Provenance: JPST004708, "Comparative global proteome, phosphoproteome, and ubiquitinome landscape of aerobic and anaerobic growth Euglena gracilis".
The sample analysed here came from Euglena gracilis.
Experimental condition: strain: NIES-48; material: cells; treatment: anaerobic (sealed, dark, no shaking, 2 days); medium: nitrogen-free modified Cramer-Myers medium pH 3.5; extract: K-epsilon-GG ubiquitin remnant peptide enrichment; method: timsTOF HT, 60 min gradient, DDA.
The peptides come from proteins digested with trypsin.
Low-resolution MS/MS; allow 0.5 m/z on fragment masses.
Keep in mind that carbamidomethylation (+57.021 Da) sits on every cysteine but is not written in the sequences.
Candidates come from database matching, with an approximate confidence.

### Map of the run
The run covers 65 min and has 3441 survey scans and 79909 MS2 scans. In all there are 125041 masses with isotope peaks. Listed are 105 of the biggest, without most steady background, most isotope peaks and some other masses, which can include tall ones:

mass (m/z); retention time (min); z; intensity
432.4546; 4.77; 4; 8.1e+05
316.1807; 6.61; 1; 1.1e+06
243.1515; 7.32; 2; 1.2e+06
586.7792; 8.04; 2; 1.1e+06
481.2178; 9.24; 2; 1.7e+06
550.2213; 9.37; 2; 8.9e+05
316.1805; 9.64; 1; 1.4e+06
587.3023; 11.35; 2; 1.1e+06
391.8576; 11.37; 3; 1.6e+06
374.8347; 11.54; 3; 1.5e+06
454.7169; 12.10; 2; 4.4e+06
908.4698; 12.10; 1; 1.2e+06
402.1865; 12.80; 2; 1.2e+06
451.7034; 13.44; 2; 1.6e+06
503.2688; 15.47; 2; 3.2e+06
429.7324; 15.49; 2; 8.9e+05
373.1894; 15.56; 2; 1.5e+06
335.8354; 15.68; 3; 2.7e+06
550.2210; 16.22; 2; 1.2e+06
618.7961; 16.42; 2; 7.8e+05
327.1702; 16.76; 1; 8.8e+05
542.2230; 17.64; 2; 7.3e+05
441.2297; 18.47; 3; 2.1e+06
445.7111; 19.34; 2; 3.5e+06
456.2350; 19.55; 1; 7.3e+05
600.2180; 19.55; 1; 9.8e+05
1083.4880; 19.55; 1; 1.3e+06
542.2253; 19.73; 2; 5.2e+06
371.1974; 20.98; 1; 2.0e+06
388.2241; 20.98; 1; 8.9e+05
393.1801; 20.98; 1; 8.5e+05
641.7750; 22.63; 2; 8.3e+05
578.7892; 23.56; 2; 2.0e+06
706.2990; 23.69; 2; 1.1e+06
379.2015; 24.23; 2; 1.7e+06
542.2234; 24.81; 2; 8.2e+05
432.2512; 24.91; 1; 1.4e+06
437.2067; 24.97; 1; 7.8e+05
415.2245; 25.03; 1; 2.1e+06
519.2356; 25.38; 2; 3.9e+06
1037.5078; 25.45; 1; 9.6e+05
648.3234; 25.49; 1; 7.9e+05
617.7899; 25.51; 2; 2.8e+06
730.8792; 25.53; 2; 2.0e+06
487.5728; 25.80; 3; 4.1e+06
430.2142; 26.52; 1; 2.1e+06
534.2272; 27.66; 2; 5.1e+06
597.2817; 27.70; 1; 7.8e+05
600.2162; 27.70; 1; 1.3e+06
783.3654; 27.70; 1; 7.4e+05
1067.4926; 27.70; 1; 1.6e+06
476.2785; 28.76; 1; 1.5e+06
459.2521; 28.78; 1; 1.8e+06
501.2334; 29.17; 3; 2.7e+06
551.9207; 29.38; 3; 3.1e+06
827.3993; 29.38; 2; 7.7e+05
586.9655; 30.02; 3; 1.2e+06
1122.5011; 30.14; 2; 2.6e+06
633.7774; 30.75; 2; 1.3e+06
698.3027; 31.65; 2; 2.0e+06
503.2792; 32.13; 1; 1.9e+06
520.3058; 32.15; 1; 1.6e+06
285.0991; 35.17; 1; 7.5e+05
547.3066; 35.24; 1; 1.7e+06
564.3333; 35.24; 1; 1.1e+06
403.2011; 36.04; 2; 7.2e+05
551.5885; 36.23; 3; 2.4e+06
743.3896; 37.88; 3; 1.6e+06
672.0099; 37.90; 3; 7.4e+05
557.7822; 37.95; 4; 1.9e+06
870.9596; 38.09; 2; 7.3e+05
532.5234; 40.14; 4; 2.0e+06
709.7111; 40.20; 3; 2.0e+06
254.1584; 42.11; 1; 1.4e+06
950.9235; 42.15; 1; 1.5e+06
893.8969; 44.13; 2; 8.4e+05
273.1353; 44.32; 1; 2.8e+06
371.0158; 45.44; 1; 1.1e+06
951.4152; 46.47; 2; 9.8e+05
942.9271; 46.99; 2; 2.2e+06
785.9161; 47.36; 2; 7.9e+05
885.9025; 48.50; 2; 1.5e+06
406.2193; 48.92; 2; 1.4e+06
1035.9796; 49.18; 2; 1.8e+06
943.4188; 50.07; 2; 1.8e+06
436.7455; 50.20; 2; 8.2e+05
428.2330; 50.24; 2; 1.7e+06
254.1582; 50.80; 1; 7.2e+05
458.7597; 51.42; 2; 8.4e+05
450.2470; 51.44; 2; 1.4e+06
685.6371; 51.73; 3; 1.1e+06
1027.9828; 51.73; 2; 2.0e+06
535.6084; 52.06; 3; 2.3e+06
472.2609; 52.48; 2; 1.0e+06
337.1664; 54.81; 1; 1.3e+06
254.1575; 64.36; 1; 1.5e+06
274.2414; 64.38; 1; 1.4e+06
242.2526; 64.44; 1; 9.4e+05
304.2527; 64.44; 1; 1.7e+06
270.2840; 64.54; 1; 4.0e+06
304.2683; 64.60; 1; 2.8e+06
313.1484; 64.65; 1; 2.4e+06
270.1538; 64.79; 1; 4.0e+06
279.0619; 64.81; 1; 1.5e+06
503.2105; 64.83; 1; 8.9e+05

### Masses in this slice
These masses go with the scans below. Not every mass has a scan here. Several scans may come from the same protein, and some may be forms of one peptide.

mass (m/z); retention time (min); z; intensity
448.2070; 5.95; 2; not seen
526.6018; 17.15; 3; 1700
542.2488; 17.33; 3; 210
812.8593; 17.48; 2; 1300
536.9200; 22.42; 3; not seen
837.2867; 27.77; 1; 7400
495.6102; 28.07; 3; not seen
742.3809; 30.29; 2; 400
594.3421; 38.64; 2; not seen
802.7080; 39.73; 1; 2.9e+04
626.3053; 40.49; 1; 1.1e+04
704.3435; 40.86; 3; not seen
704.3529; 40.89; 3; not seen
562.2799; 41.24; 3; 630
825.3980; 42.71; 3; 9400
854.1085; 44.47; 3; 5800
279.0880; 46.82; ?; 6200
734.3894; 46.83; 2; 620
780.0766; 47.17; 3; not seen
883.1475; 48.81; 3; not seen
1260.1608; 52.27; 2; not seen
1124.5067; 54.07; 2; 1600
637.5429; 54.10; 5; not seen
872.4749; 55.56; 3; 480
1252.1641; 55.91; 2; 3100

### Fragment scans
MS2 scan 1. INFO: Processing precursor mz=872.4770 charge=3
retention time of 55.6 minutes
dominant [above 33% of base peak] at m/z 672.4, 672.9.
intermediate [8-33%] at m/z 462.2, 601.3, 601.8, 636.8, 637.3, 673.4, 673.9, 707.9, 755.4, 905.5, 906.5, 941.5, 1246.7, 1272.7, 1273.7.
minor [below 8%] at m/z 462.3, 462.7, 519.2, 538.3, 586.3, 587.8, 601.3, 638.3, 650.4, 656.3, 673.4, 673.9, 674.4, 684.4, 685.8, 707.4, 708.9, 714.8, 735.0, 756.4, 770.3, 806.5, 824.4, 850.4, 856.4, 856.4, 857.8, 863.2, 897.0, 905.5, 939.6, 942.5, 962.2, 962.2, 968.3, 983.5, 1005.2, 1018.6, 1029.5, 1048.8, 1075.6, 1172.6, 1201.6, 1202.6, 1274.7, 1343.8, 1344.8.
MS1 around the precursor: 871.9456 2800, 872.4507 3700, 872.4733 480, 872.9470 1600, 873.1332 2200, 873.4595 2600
Annotation:
650.4  y6
707.4  y7
806.5  y8
905.5  y9
1018.6  y10
1246.7  y12
1343.8  y13
672.4  y13(2+)
707.9  y14(2+)
656.3  b6
755.4  b7
941.5  b9
1201.6  b11
601.3  b11(2+)
1272.7  b12
636.8  b12(2+)
983.5  b19(2+)
519.2  y5-H2O
824.4  b8-H2O
462.2  b9-H2O(2+)
756.4  b7 13C
942.5  b9 13C
1202.6  b11 13C
1273.7  b12 13C
1344.8  y13 13C
Candidate: KEVVEAVSVMEAPPMIVVGLVGYAK - 0.90
Source protein: 60S large subunit ribosomal protein uL3 (A0A7L5NVJ1, Euglena gracilis)

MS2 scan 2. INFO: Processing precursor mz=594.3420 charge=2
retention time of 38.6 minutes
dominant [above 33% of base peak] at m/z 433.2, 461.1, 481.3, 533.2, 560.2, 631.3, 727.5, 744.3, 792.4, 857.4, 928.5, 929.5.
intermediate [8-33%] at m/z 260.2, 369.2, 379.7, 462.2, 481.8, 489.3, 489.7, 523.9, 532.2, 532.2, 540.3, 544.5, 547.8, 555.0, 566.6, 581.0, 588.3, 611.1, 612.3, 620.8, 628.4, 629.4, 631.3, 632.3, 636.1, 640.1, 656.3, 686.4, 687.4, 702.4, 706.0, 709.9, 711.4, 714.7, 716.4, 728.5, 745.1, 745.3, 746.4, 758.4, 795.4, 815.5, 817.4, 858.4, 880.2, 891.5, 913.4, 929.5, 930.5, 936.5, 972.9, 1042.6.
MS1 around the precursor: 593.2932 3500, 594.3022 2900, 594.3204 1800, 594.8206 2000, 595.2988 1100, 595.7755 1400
Annotation:
260.2  y2
628.4  y6
727.5  y7
481.3  y9(2+)
461.1  b4
560.2  b5
631.3  b6
744.3  b7
857.4  b8
928.5  b9
540.3  y5-NH3
532.2  a5
716.4  a7
433.2  a4 or y8(2+)
462.2  b4 13C
629.4  y6 13C
728.5  y7 13C
858.4  b8 13C
929.5  b9 13C
Candidate: [Gln->pyro-Glu]-QDPHVAILAIK - 0.99
Source protein: 60S large subunit ribosomal protein eL33 (A0A7L5NT30, Euglena gracilis)

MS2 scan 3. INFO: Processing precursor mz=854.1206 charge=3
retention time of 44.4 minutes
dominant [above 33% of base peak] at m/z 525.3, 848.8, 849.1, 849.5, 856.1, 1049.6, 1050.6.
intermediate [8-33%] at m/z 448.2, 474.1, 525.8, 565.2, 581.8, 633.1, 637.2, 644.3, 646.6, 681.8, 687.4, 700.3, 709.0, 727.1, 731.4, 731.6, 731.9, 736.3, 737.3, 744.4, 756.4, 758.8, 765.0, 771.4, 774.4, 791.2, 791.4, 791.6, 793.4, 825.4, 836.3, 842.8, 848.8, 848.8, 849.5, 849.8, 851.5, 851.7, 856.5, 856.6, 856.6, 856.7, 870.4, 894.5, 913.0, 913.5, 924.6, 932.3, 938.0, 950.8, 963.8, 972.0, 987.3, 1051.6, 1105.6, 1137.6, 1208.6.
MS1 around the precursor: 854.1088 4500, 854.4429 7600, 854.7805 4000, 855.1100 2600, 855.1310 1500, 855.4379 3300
Annotation:
1049.6  y11
525.3  y11(2+)
581.8  y12(2+)
849.1  y17(2+)
913.0  y18(2+)
474.1  b4
637.2  b5
736.3  b6
756.4  b13(2+)
1050.6  y11 13C
Candidate: DGDWYVKPNLPIIPGHEGAGVVVK - 0.90
Source protein: alcohol dehydrogenase (Adh, B8QU18, Euglena gracilis)

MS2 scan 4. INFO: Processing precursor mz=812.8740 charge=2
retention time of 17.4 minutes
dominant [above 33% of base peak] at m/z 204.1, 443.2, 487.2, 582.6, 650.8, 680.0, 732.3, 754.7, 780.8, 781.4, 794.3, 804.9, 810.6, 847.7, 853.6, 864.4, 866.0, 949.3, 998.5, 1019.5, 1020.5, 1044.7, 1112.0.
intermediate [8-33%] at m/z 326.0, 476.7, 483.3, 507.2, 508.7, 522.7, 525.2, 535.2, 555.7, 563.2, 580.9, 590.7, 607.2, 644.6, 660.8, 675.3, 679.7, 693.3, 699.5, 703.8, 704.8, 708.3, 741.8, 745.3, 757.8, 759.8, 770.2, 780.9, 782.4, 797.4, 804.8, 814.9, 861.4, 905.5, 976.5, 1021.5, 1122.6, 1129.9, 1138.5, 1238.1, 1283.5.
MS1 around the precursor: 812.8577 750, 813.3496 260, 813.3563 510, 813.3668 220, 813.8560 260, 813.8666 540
Annotation:
204.1  y2
487.2  y5
861.4  y8
1019.5  y10
703.8  y13(2+)
443.2  b4
693.3  b6
1138.5  b10
675.3  b6-H2O
1020.5  y10 13C
Candidate: AFSHYSANLM[Oxidation]GPEGK - 0.90
Source protein: 60S large subunit ribosomal protein uL3 (A0A7L5NVJ1, Euglena gracilis)

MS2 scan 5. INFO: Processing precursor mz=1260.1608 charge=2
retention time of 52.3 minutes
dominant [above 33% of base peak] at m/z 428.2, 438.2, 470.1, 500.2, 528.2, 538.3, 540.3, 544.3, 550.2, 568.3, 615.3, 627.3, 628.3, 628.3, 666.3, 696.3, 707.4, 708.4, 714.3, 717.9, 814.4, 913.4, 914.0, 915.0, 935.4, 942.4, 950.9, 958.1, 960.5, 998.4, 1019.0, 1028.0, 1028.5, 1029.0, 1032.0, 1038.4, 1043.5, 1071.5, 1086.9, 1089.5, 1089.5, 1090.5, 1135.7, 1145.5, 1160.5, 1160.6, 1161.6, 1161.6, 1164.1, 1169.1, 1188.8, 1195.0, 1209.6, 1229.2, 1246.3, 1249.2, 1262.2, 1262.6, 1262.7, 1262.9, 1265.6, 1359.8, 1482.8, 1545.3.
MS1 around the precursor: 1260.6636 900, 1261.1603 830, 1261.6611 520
Annotation:
438.2  y4
707.4  y7
1262.7  y12
1359.8  y13
1032.0  y20(2+)
528.2  b5
627.3  b6
714.3  b7
960.5  b9
1089.5  b10
1160.5  b11
696.3  b7-H2O
942.4  b9-H2O
1071.5  b10-H2O
708.4  y7 13C
Candidate: EVVEAVSVM[Oxidation]EAPPM[Oxidation]IVVGLVGYAK - 0.90
Source protein: 60S large subunit ribosomal protein uL3 (A0A7L5NVJ1, Euglena gracilis)

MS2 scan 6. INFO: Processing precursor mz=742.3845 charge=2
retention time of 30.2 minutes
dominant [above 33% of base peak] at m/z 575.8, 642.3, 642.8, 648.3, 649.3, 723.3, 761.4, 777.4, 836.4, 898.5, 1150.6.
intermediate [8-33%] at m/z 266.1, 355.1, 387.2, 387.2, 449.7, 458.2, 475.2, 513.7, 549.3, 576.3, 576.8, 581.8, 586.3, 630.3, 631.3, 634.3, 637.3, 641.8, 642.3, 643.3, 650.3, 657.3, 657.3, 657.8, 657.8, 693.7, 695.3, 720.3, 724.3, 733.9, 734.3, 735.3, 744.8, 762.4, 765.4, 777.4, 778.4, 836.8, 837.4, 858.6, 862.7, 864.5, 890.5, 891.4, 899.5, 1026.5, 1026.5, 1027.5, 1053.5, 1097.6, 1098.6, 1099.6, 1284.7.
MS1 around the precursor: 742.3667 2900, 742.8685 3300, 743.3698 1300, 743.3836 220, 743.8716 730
Annotation:
648.3  y5
761.4  y6
898.5  y7
449.7  y7(2+)
1026.5  y8
513.7  y8(2+)
1097.6  y9
549.3  y9(2+)
642.3  y10(2+)
387.2  b3
458.2  b4
586.3  b5
723.3  b6
836.4  b7
630.3  y5-H2O
695.3  a6
649.3  y5 13C
724.3  b6 13C
762.4  y6 13C
899.5  y7 13C
1098.6  y9 13C
Candidate: TVWAQHLPEQFK - 0.99
Source protein: 60S large subunit ribosomal protein uL3 (A0A7L5NVJ1, Euglena gracilis)

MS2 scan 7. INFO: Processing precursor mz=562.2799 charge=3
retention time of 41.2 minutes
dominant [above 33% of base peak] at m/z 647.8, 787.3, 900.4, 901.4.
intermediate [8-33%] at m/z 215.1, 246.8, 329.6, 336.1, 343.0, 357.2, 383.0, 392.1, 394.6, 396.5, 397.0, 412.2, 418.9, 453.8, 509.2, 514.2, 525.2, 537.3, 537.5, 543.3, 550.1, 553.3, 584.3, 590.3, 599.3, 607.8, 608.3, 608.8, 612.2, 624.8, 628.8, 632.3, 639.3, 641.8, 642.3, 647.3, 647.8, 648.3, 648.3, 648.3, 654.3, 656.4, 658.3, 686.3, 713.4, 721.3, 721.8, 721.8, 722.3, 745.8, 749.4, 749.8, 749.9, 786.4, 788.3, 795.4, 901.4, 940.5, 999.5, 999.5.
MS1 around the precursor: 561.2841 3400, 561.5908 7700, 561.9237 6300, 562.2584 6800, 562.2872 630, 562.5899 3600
Annotation:
412.2  y4
543.3  y5
658.3  y6
329.6  y6(2+)
787.3  y7
394.6  y7(2+)
900.4  y8
999.5  y9
607.8  y11(2+)
721.8  y13(2+)
786.4  y14(2+)
686.3  b6
514.2  b9(2+)
525.2  y5-H2O
215.1  a2
788.3  y7 13C
901.4  y8 13C
Candidate: LEDINTVLEDMHAGK - 0.99
Source protein: alcohol dehydrogenase (Adh, B8QU18, Euglena gracilis)

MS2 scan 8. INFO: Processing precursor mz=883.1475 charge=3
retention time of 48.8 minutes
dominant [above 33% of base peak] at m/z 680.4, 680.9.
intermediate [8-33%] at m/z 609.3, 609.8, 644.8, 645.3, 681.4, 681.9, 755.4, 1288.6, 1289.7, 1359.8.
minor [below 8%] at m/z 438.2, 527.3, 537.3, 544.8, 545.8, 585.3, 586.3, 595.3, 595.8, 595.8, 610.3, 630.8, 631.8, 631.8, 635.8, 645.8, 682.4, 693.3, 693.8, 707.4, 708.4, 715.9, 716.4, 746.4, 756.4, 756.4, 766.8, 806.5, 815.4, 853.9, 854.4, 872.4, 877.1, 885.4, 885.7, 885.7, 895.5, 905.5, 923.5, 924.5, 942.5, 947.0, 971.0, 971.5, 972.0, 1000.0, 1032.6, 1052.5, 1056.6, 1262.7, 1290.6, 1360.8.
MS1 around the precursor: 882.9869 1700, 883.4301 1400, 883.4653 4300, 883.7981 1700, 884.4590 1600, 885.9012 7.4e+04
Against scan 1, this peptide measures about 32.01 Da heavier. Shared peaks include scan 1's b7, y7, y8 and y9.
Annotation:
438.2  y4
537.3  y5
707.4  y7
806.5  y8
905.5  y9
1262.7  y12
1359.8  y13
680.4  y13(2+)
715.9  y14(2+)
853.9  y16(2+)
947.0  y18(2+)
585.3  b5
755.4  b7
544.8  b10(2+)
609.3  b11(2+)
1288.6  b12
644.8  b12(2+)
693.3  b13(2+)
815.4  b15(2+)
971.0  b18(2+)
923.5  b9-H2O
756.4  b7 13C
1289.7  b12 13C
1360.8  y13 13C
Candidate: KEVVEAVSVM[Oxidation]EAPPM[Oxidation]IVVGLVGYAK - 0.99
Source protein: 60S large subunit ribosomal protein uL3 (A0A7L5NVJ1, Euglena gracilis)

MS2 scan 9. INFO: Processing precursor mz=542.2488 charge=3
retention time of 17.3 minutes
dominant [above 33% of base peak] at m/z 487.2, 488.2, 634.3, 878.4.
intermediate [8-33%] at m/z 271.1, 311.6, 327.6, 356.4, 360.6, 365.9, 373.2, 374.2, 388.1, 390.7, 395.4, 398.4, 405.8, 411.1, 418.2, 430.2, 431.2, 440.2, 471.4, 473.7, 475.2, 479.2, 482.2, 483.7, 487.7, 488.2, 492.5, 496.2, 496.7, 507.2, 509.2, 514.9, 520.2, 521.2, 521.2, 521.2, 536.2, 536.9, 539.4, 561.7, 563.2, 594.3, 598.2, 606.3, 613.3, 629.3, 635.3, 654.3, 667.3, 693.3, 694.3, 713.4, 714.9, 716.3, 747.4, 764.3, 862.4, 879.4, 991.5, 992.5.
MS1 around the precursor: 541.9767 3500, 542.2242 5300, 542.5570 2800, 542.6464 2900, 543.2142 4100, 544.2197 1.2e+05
Annotation:
430.2  y4
487.2  y5
634.3  y6
747.4  y7
606.3  b5
693.3  b6
764.3  b7
878.4  b8
991.5  b9
496.2  b9(2+)
598.2  b11(2+)
635.3  y6 13C
879.4  b8 13C
992.5  b9 13C
Candidate: AFSHYSANLM[Oxidation]GPEGK - 0.99
Source protein: 60S large subunit ribosomal protein uL3 (A0A7L5NVJ1, Euglena gracilis)

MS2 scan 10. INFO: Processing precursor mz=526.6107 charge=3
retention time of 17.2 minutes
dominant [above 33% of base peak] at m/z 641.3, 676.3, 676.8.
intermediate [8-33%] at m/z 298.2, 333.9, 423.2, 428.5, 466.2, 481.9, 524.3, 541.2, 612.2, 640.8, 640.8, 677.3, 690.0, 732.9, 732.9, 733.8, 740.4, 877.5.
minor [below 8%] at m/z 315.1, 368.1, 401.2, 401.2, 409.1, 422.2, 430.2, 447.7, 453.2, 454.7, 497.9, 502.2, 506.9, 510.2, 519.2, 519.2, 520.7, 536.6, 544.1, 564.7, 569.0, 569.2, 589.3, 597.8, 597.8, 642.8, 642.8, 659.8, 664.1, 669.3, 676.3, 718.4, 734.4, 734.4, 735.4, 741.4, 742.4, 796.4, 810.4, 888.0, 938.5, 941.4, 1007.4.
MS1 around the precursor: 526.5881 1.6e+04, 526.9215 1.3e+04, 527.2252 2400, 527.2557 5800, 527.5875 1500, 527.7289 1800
Annotation:
524.3  y4
740.4  y6
877.5  y7
641.3  y11(2+)
676.8  y12(2+)
732.9  y13(2+)
298.2  b3
541.2  b6
741.4  y6 13C
Candidate: IIASGVCHTDLHVR - 0.99
Source protein: alcohol dehydrogenase (Adh, B8QU18, Euglena gracilis)

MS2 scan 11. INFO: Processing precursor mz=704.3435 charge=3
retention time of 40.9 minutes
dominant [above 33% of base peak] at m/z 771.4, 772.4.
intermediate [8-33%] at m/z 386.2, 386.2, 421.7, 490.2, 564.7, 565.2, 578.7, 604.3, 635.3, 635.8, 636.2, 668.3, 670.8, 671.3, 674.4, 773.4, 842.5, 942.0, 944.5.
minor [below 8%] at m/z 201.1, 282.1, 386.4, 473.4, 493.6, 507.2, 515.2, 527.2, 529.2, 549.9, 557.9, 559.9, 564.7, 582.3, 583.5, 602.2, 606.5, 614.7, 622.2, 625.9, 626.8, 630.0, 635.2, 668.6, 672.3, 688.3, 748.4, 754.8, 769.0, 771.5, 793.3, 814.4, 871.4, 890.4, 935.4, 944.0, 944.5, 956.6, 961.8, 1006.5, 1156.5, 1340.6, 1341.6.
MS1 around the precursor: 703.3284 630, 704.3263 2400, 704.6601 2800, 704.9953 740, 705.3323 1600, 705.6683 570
Annotation:
490.2  y4
674.4  y6
771.4  y7
842.5  y8
421.7  y8(2+)
814.4  b8
871.4  b9
529.2  b11(2+)
1156.5  b12
578.7  b12(2+)
635.8  b13(2+)
1340.6  b14
671.3  b14(2+)
754.8  b16(2+)
515.2  b5-H2O
386.2  y7(2+) or b4-H2O
1341.6  b14 13C
Candidate: ACDGEGSHGSVVLAPALPAFR - 0.90
Source protein: alcohol dehydrogenase (Adh, B8QU18, Euglena gracilis)

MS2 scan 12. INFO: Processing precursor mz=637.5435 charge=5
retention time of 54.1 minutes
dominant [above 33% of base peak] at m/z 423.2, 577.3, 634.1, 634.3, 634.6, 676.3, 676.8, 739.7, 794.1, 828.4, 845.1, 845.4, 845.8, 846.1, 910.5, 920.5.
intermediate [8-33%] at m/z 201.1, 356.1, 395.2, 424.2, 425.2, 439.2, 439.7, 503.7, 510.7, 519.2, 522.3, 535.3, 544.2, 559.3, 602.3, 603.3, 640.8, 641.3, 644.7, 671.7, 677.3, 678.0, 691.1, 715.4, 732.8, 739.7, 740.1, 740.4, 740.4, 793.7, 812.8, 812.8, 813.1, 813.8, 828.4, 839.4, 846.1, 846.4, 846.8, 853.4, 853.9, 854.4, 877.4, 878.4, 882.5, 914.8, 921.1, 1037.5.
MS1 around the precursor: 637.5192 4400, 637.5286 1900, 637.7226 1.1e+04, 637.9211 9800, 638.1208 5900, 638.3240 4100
Relative to scan 10, the neutral mass is about 1605.87 Da heavier. Recurring here: that scan's y6, y7 and y13(2+).
Annotation:
740.4  y6
877.4  y7
439.2  y7(2+)
1037.5  y8
519.2  y8(2+)
640.8  y11(2+)
676.3  y12(2+)
732.8  y13(2+)
853.4  y15(2+)
910.5  y16(2+)
794.1  y21(3+)
813.1  y22(3+)
845.4  y23(3+)
425.2  b4
522.3  b5
740.1  b14(2+)
201.1  a2
634.1  parent-H2O(5+)
878.4  y7 13C
Candidate: EVPVPEPGYGQVLIKIIASGVCHTDLHVR - 0.99
Source protein: alcohol dehydrogenase (Adh, B8QU18, Euglena gracilis)

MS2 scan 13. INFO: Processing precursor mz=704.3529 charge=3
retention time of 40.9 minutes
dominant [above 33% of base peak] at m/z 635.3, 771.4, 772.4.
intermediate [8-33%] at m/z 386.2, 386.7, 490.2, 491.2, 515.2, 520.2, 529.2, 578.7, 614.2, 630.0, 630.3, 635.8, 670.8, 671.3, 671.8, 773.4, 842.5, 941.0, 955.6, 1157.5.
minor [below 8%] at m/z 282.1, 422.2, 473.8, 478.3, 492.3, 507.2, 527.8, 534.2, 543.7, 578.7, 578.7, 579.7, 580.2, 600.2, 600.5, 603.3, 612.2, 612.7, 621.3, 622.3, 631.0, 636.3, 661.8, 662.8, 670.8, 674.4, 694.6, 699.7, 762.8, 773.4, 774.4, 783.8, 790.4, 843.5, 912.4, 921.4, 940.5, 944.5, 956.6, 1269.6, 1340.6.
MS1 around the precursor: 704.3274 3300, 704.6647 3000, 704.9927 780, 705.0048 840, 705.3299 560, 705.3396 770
The same precursor as scan 11 and at about the same time. Shared peaks include that scan's b11(2+), b12(2+), b14, b14(2+), y4, y6, y7 and y8.
Annotation:
490.2  y4
603.3  y5
674.4  y6
771.4  y7
386.7  y7(2+)
842.5  y8
955.6  y9
527.8  y10(2+)
941.0  y19(2+)
529.2  b11(2+)
578.7  b12(2+)
1269.6  b13
635.3  b13(2+)
1340.6  b14
670.8  b14(2+)
515.2  b5-H2O
520.2  b11-H2O(2+)
491.2  y4 13C
772.4  y7 13C
843.5  y8 13C
956.6  y9 13C
Candidate: ACDGEGSHGSVVLAPALPAFR - 0.90
Source protein: alcohol dehydrogenase (Adh, B8QU18, Euglena gracilis)

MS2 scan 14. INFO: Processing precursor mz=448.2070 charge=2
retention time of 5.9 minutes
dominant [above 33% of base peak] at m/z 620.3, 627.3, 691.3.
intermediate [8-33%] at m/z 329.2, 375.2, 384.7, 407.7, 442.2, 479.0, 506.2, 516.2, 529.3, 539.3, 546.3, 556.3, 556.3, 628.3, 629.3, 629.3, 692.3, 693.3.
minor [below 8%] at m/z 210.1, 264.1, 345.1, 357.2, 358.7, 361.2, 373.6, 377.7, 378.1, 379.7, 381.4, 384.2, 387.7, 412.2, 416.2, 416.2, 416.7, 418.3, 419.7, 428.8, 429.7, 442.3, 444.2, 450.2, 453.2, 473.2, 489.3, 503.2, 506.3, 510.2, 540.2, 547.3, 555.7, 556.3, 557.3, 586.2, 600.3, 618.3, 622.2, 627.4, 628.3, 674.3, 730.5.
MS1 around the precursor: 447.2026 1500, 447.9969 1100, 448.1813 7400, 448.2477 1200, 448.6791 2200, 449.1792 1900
Annotation: no ion series assigned
Candidate: unassigned

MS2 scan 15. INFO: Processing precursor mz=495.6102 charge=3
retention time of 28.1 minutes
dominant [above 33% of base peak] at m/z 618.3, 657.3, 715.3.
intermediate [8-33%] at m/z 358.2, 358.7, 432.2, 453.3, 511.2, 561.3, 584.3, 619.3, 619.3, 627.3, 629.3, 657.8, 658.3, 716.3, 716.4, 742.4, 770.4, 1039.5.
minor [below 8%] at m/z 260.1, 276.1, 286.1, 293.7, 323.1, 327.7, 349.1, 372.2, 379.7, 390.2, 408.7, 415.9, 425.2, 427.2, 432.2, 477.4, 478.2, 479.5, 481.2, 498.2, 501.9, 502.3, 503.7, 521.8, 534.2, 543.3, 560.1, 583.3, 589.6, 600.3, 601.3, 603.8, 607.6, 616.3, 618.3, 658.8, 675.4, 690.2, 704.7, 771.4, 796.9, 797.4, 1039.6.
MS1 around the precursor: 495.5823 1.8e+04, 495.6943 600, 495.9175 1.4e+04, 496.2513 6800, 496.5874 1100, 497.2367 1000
Annotation:
432.2  y4
561.3  y5
618.3  y6
715.3  y7
358.2  y7(2+)
1039.5  y10
584.3  y11(2+)
657.8  y12(2+)
657.3  b6
770.4  b7
627.3  b12(2+)
600.3  y6-H2O
511.2  y10-H2O(2+)
629.3  a6
716.3  y7 13C
771.4  b7 13C
Candidate: AVFKPNLPGESIGR - 0.99
Source protein: 60S large subunit ribosomal protein eL33 (A0A7L5NT30, Euglena gracilis)

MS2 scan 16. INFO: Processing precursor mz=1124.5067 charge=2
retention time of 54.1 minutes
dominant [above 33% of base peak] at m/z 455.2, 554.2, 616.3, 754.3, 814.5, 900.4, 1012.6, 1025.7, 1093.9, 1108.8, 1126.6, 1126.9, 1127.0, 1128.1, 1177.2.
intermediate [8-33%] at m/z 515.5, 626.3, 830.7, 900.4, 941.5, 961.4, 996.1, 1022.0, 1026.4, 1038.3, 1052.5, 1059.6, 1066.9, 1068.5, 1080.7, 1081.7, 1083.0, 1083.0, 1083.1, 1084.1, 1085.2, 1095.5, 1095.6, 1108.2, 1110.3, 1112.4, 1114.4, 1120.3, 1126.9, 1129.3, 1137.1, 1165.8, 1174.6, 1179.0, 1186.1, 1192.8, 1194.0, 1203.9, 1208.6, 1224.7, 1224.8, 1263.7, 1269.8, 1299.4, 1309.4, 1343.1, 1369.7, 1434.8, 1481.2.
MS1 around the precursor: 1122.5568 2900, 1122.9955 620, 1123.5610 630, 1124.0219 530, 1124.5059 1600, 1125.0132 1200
Annotation:
961.4  y15(2+)
455.2  b3
554.2  y4 or b4
900.4  y7 or b7
Candidate: YYQVAQFDFWAFQTYDR - 0.90
Source protein: Beta-1,3-glucan synthase (GSL2, A0A1W7HIL6, Euglena gracilis)

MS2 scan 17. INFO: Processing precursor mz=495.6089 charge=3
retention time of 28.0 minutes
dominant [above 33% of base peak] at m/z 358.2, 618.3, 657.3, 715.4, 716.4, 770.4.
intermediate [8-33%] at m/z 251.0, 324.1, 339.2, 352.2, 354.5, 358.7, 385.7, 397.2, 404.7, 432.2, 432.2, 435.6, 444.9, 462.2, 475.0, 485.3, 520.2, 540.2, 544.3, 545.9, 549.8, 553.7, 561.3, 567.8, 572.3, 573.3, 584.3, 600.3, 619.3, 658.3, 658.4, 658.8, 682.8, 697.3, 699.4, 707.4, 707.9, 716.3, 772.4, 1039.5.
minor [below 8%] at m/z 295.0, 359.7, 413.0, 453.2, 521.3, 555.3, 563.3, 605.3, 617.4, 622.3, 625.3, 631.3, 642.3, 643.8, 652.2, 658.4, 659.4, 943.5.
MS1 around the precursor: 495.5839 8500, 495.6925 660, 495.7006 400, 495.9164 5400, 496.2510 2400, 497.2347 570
The same precursor as scan 15 and at about the same time. Shared peaks include that scan's b7, y4, y5, y6, y7, y7(2+), y10 and y11(2+).
Annotation:
432.2  y4
561.3  y5
618.3  y6
715.4  y7
358.2  y7(2+)
1039.5  y10
520.2  y10(2+)
584.3  y11(2+)
707.4  y13(2+)
657.3  b6
770.4  b7
385.7  b7(2+)
544.3  y5-NH3
600.3  y6-H2O
697.3  y7-H2O
619.3  y6 13C
658.3  b6 13C
716.3  y7 13C
Candidate: AVFKPNLPGESIGR - 0.99
Source protein: 60S large subunit ribosomal protein eL33 (A0A7L5NT30, Euglena gracilis)

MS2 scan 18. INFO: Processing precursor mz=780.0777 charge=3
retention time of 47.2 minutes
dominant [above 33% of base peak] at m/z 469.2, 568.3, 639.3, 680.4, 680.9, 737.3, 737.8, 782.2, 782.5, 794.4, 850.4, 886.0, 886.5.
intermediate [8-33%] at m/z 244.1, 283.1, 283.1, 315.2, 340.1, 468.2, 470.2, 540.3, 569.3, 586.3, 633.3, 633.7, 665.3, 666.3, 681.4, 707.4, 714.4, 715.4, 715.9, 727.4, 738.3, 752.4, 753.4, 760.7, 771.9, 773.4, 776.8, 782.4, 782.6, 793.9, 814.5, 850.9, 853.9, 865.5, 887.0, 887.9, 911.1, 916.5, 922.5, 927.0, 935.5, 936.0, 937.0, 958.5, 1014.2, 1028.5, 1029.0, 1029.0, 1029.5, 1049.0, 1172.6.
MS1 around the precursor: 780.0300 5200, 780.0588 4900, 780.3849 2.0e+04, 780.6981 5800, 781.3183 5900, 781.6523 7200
Annotation:
665.3  y6
958.5  y9
737.8  y15(2+)
794.4  y16(2+)
850.4  y17(2+)
886.5  y18(2+)
935.5  y19(2+)
1028.5  y20(2+)
283.1  b3
469.2  b4
568.3  b5
639.3  b6
752.4  b7
865.5  b8
922.5  b9
470.2  b4 13C
569.3  b5 13C
Candidate: PGQWVAILGACGGLGHVGVQYAK - 0.90
Source protein: alcohol dehydrogenase (Adh, B8QU18, Euglena gracilis)

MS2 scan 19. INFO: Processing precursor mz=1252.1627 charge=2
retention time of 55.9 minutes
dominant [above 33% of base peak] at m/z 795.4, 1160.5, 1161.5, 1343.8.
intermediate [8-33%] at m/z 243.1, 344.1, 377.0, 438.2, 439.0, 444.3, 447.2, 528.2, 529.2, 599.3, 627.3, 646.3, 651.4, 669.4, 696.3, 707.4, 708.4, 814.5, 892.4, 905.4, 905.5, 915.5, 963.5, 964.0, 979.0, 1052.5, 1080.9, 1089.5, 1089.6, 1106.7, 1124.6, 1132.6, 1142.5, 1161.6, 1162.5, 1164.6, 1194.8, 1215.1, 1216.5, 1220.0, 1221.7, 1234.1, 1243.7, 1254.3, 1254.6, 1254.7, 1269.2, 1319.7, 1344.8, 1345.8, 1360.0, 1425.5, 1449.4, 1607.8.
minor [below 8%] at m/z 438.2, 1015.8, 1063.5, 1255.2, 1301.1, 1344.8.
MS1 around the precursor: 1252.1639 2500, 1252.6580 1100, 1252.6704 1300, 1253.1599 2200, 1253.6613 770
Relative to scan 5, the neutral mass is about 16.00 Da lighter. Recurring here: scan 5's b5, b6, b10, b11, y4 and y7. Shifted by that mass: that scan's y13 to 1343.8.
Annotation:
438.2  y4
707.4  y7
905.5  y9
1343.8  y13
528.2  b5
627.3  b6
1089.5  b10
1160.5  b11
696.3  b7-H2O
795.4  b8-H2O
1142.5  b11-H2O
599.3  a6
1132.6  a11
529.2  b5 13C
1161.5  b11 13C
1344.8  y13 13C
Candidate: EVVEAVSVM[Oxidation]EAPPMIVVGLVGYAK - 0.90
Source protein: 60S large subunit ribosomal protein uL3 (A0A7L5NVJ1, Euglena gracilis)

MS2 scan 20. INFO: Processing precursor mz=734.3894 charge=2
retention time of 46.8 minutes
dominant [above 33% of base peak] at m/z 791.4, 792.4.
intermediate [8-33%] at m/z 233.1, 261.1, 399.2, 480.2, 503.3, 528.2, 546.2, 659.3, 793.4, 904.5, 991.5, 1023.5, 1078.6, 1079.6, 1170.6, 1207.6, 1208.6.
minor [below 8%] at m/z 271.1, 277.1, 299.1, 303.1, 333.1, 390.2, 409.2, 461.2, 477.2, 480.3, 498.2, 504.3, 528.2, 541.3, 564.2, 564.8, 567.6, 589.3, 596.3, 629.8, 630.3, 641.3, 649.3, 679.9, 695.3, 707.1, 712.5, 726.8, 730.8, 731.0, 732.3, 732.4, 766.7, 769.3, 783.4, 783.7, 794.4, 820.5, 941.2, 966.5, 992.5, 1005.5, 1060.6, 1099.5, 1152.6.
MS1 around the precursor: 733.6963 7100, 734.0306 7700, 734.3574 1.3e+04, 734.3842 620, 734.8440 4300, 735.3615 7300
Annotation:
480.2  y4
791.4  y7
904.5  y8
991.5  y9
1078.6  y10
1207.6  y11
261.1  b2
390.2  b3
477.2  b4
564.2  b5
277.1  y2-NH3
1060.6  y10-H2O
546.2  b5-H2O
659.3  b6-H2O
233.1  a2
649.3  a6
792.4  y7 13C
992.5  y9 13C
1079.6  y10 13C
1208.6  y11 13C
Candidate: LFESSIPVDSVFK - 0.99
Source protein: 60S large subunit ribosomal protein uL3 (A0A7L5NVJ1, Euglena gracilis)

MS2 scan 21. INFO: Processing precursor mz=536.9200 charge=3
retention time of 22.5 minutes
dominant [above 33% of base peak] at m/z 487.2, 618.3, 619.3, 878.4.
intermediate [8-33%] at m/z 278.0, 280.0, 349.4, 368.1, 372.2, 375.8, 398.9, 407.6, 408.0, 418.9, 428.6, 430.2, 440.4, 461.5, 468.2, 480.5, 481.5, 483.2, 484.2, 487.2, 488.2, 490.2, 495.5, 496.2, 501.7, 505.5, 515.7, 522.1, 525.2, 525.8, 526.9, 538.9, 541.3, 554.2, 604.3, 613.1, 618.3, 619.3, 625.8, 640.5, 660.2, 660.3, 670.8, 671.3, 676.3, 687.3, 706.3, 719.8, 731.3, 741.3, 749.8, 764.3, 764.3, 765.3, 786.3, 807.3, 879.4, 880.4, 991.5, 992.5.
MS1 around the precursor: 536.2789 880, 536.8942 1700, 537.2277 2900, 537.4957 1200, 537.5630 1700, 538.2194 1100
Relative to scan 9, this peptide measures about 15.99 Da lighter. Recurring here: that scan's b7, b8, b9, b9(2+), y4 and y5. Moved by the same mass: scan 9's y6 to 618.3, y7 to 731.3.
Annotation:
430.2  y4
487.2  y5
618.3  y6
731.3  y7
764.3  b7
878.4  b8
991.5  b9
496.2  b9(2+)
879.4  b8 13C
Candidate: AFSHYSANLMGPEGK - 0.90
Source protein: 60S large subunit ribosomal protein uL3 (A0A7L5NVJ1, Euglena gracilis)

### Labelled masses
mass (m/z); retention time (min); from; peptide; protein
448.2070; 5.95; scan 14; unassigned; -
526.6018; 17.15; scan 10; IIASGVCHTDLHVR; Adh
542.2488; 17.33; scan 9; AFSHYSANLM[Oxidation]GPEGK; 60S large subunit ribosomal protein uL3 (A0A7L5NVJ1)
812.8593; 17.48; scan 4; AFSHYSANLM[Oxidation]GPEGK; 60S large subunit ribosomal protein uL3 (A0A7L5NVJ1)
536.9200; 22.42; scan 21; AFSHYSANLMGPEGK; 60S large subunit ribosomal protein uL3 (A0A7L5NVJ1)
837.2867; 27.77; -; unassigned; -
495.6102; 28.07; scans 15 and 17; AVFKPNLPGESIGR; 60S large subunit ribosomal protein eL33 (A0A7L5NT30)
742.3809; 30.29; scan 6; TVWAQHLPEQFK; 60S large subunit ribosomal protein uL3 (A0A7L5NVJ1)
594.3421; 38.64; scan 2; [Gln->pyro-Glu]-QDPHVAILAIK; 60S large subunit ribosomal protein eL33 (A0A7L5NT30)
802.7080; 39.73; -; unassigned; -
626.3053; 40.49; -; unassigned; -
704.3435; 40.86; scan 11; ACDGEGSHGSVVLAPALPAFR; Adh
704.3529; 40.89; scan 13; ACDGEGSHGSVVLAPALPAFR; Adh
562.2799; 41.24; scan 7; LEDINTVLEDMHAGK; Adh
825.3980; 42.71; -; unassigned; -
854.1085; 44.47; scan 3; DGDWYVKPNLPIIPGHEGAGVVVK; Adh
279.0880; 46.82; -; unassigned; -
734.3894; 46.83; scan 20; LFESSIPVDSVFK; 60S large subunit ribosomal protein uL3 (A0A7L5NVJ1)
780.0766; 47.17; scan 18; PGQWVAILGACGGLGHVGVQYAK; Adh
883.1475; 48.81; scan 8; KEVVEAVSVM[Oxidation]EAPPM[Oxidation]IVVGLVGYAK; 60S large subunit ribosomal protein uL3 (A0A7L5NVJ1)
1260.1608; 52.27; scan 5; EVVEAVSVM[Oxidation]EAPPM[Oxidation]IVVGLVGYAK; 60S large subunit ribosomal protein uL3 (A0A7L5NVJ1)
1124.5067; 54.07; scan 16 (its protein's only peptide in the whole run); YYQVAQFDFWAFQTYDR; GSL2 (rests on one peptide)
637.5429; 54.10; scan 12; EVPVPEPGYGQVLIKIIASGVCHTDLHVR; Adh
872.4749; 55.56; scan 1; KEVVEAVSVMEAPPMIVVGLVGYAK; 60S large subunit ribosomal protein uL3 (A0A7L5NVJ1)
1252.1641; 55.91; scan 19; EVVEAVSVM[Oxidation]EAPPMIVVGLVGYAK; 60S large subunit ribosomal protein uL3 (A0A7L5NVJ1)

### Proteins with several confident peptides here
- Scans 1, 4, 5, 6, 8, 9, 19, 20 and 21: 5 peptides of 60S large subunit ribosomal protein uL3 (A0A7L5NVJ1, Euglena gracilis). These scans cover residues 70-94, 104-115, 129-143 and 200-212 of its 410 residues.
- Scans 2, 15 and 17: 2 peptides of 60S large subunit ribosomal protein eL33 (A0A7L5NT30, Euglena gracilis). These scans cover residues 24-34 and 91-104 of its 115 residues.
- Scans 3, 7, 10, 11, 12, 13 and 18: 6 peptides of alcohol dehydrogenase (Adh, B8QU18, Euglena gracilis). These scans cover residues 17-69, 164-186, 232-252 and 320-334 of its 346 residues.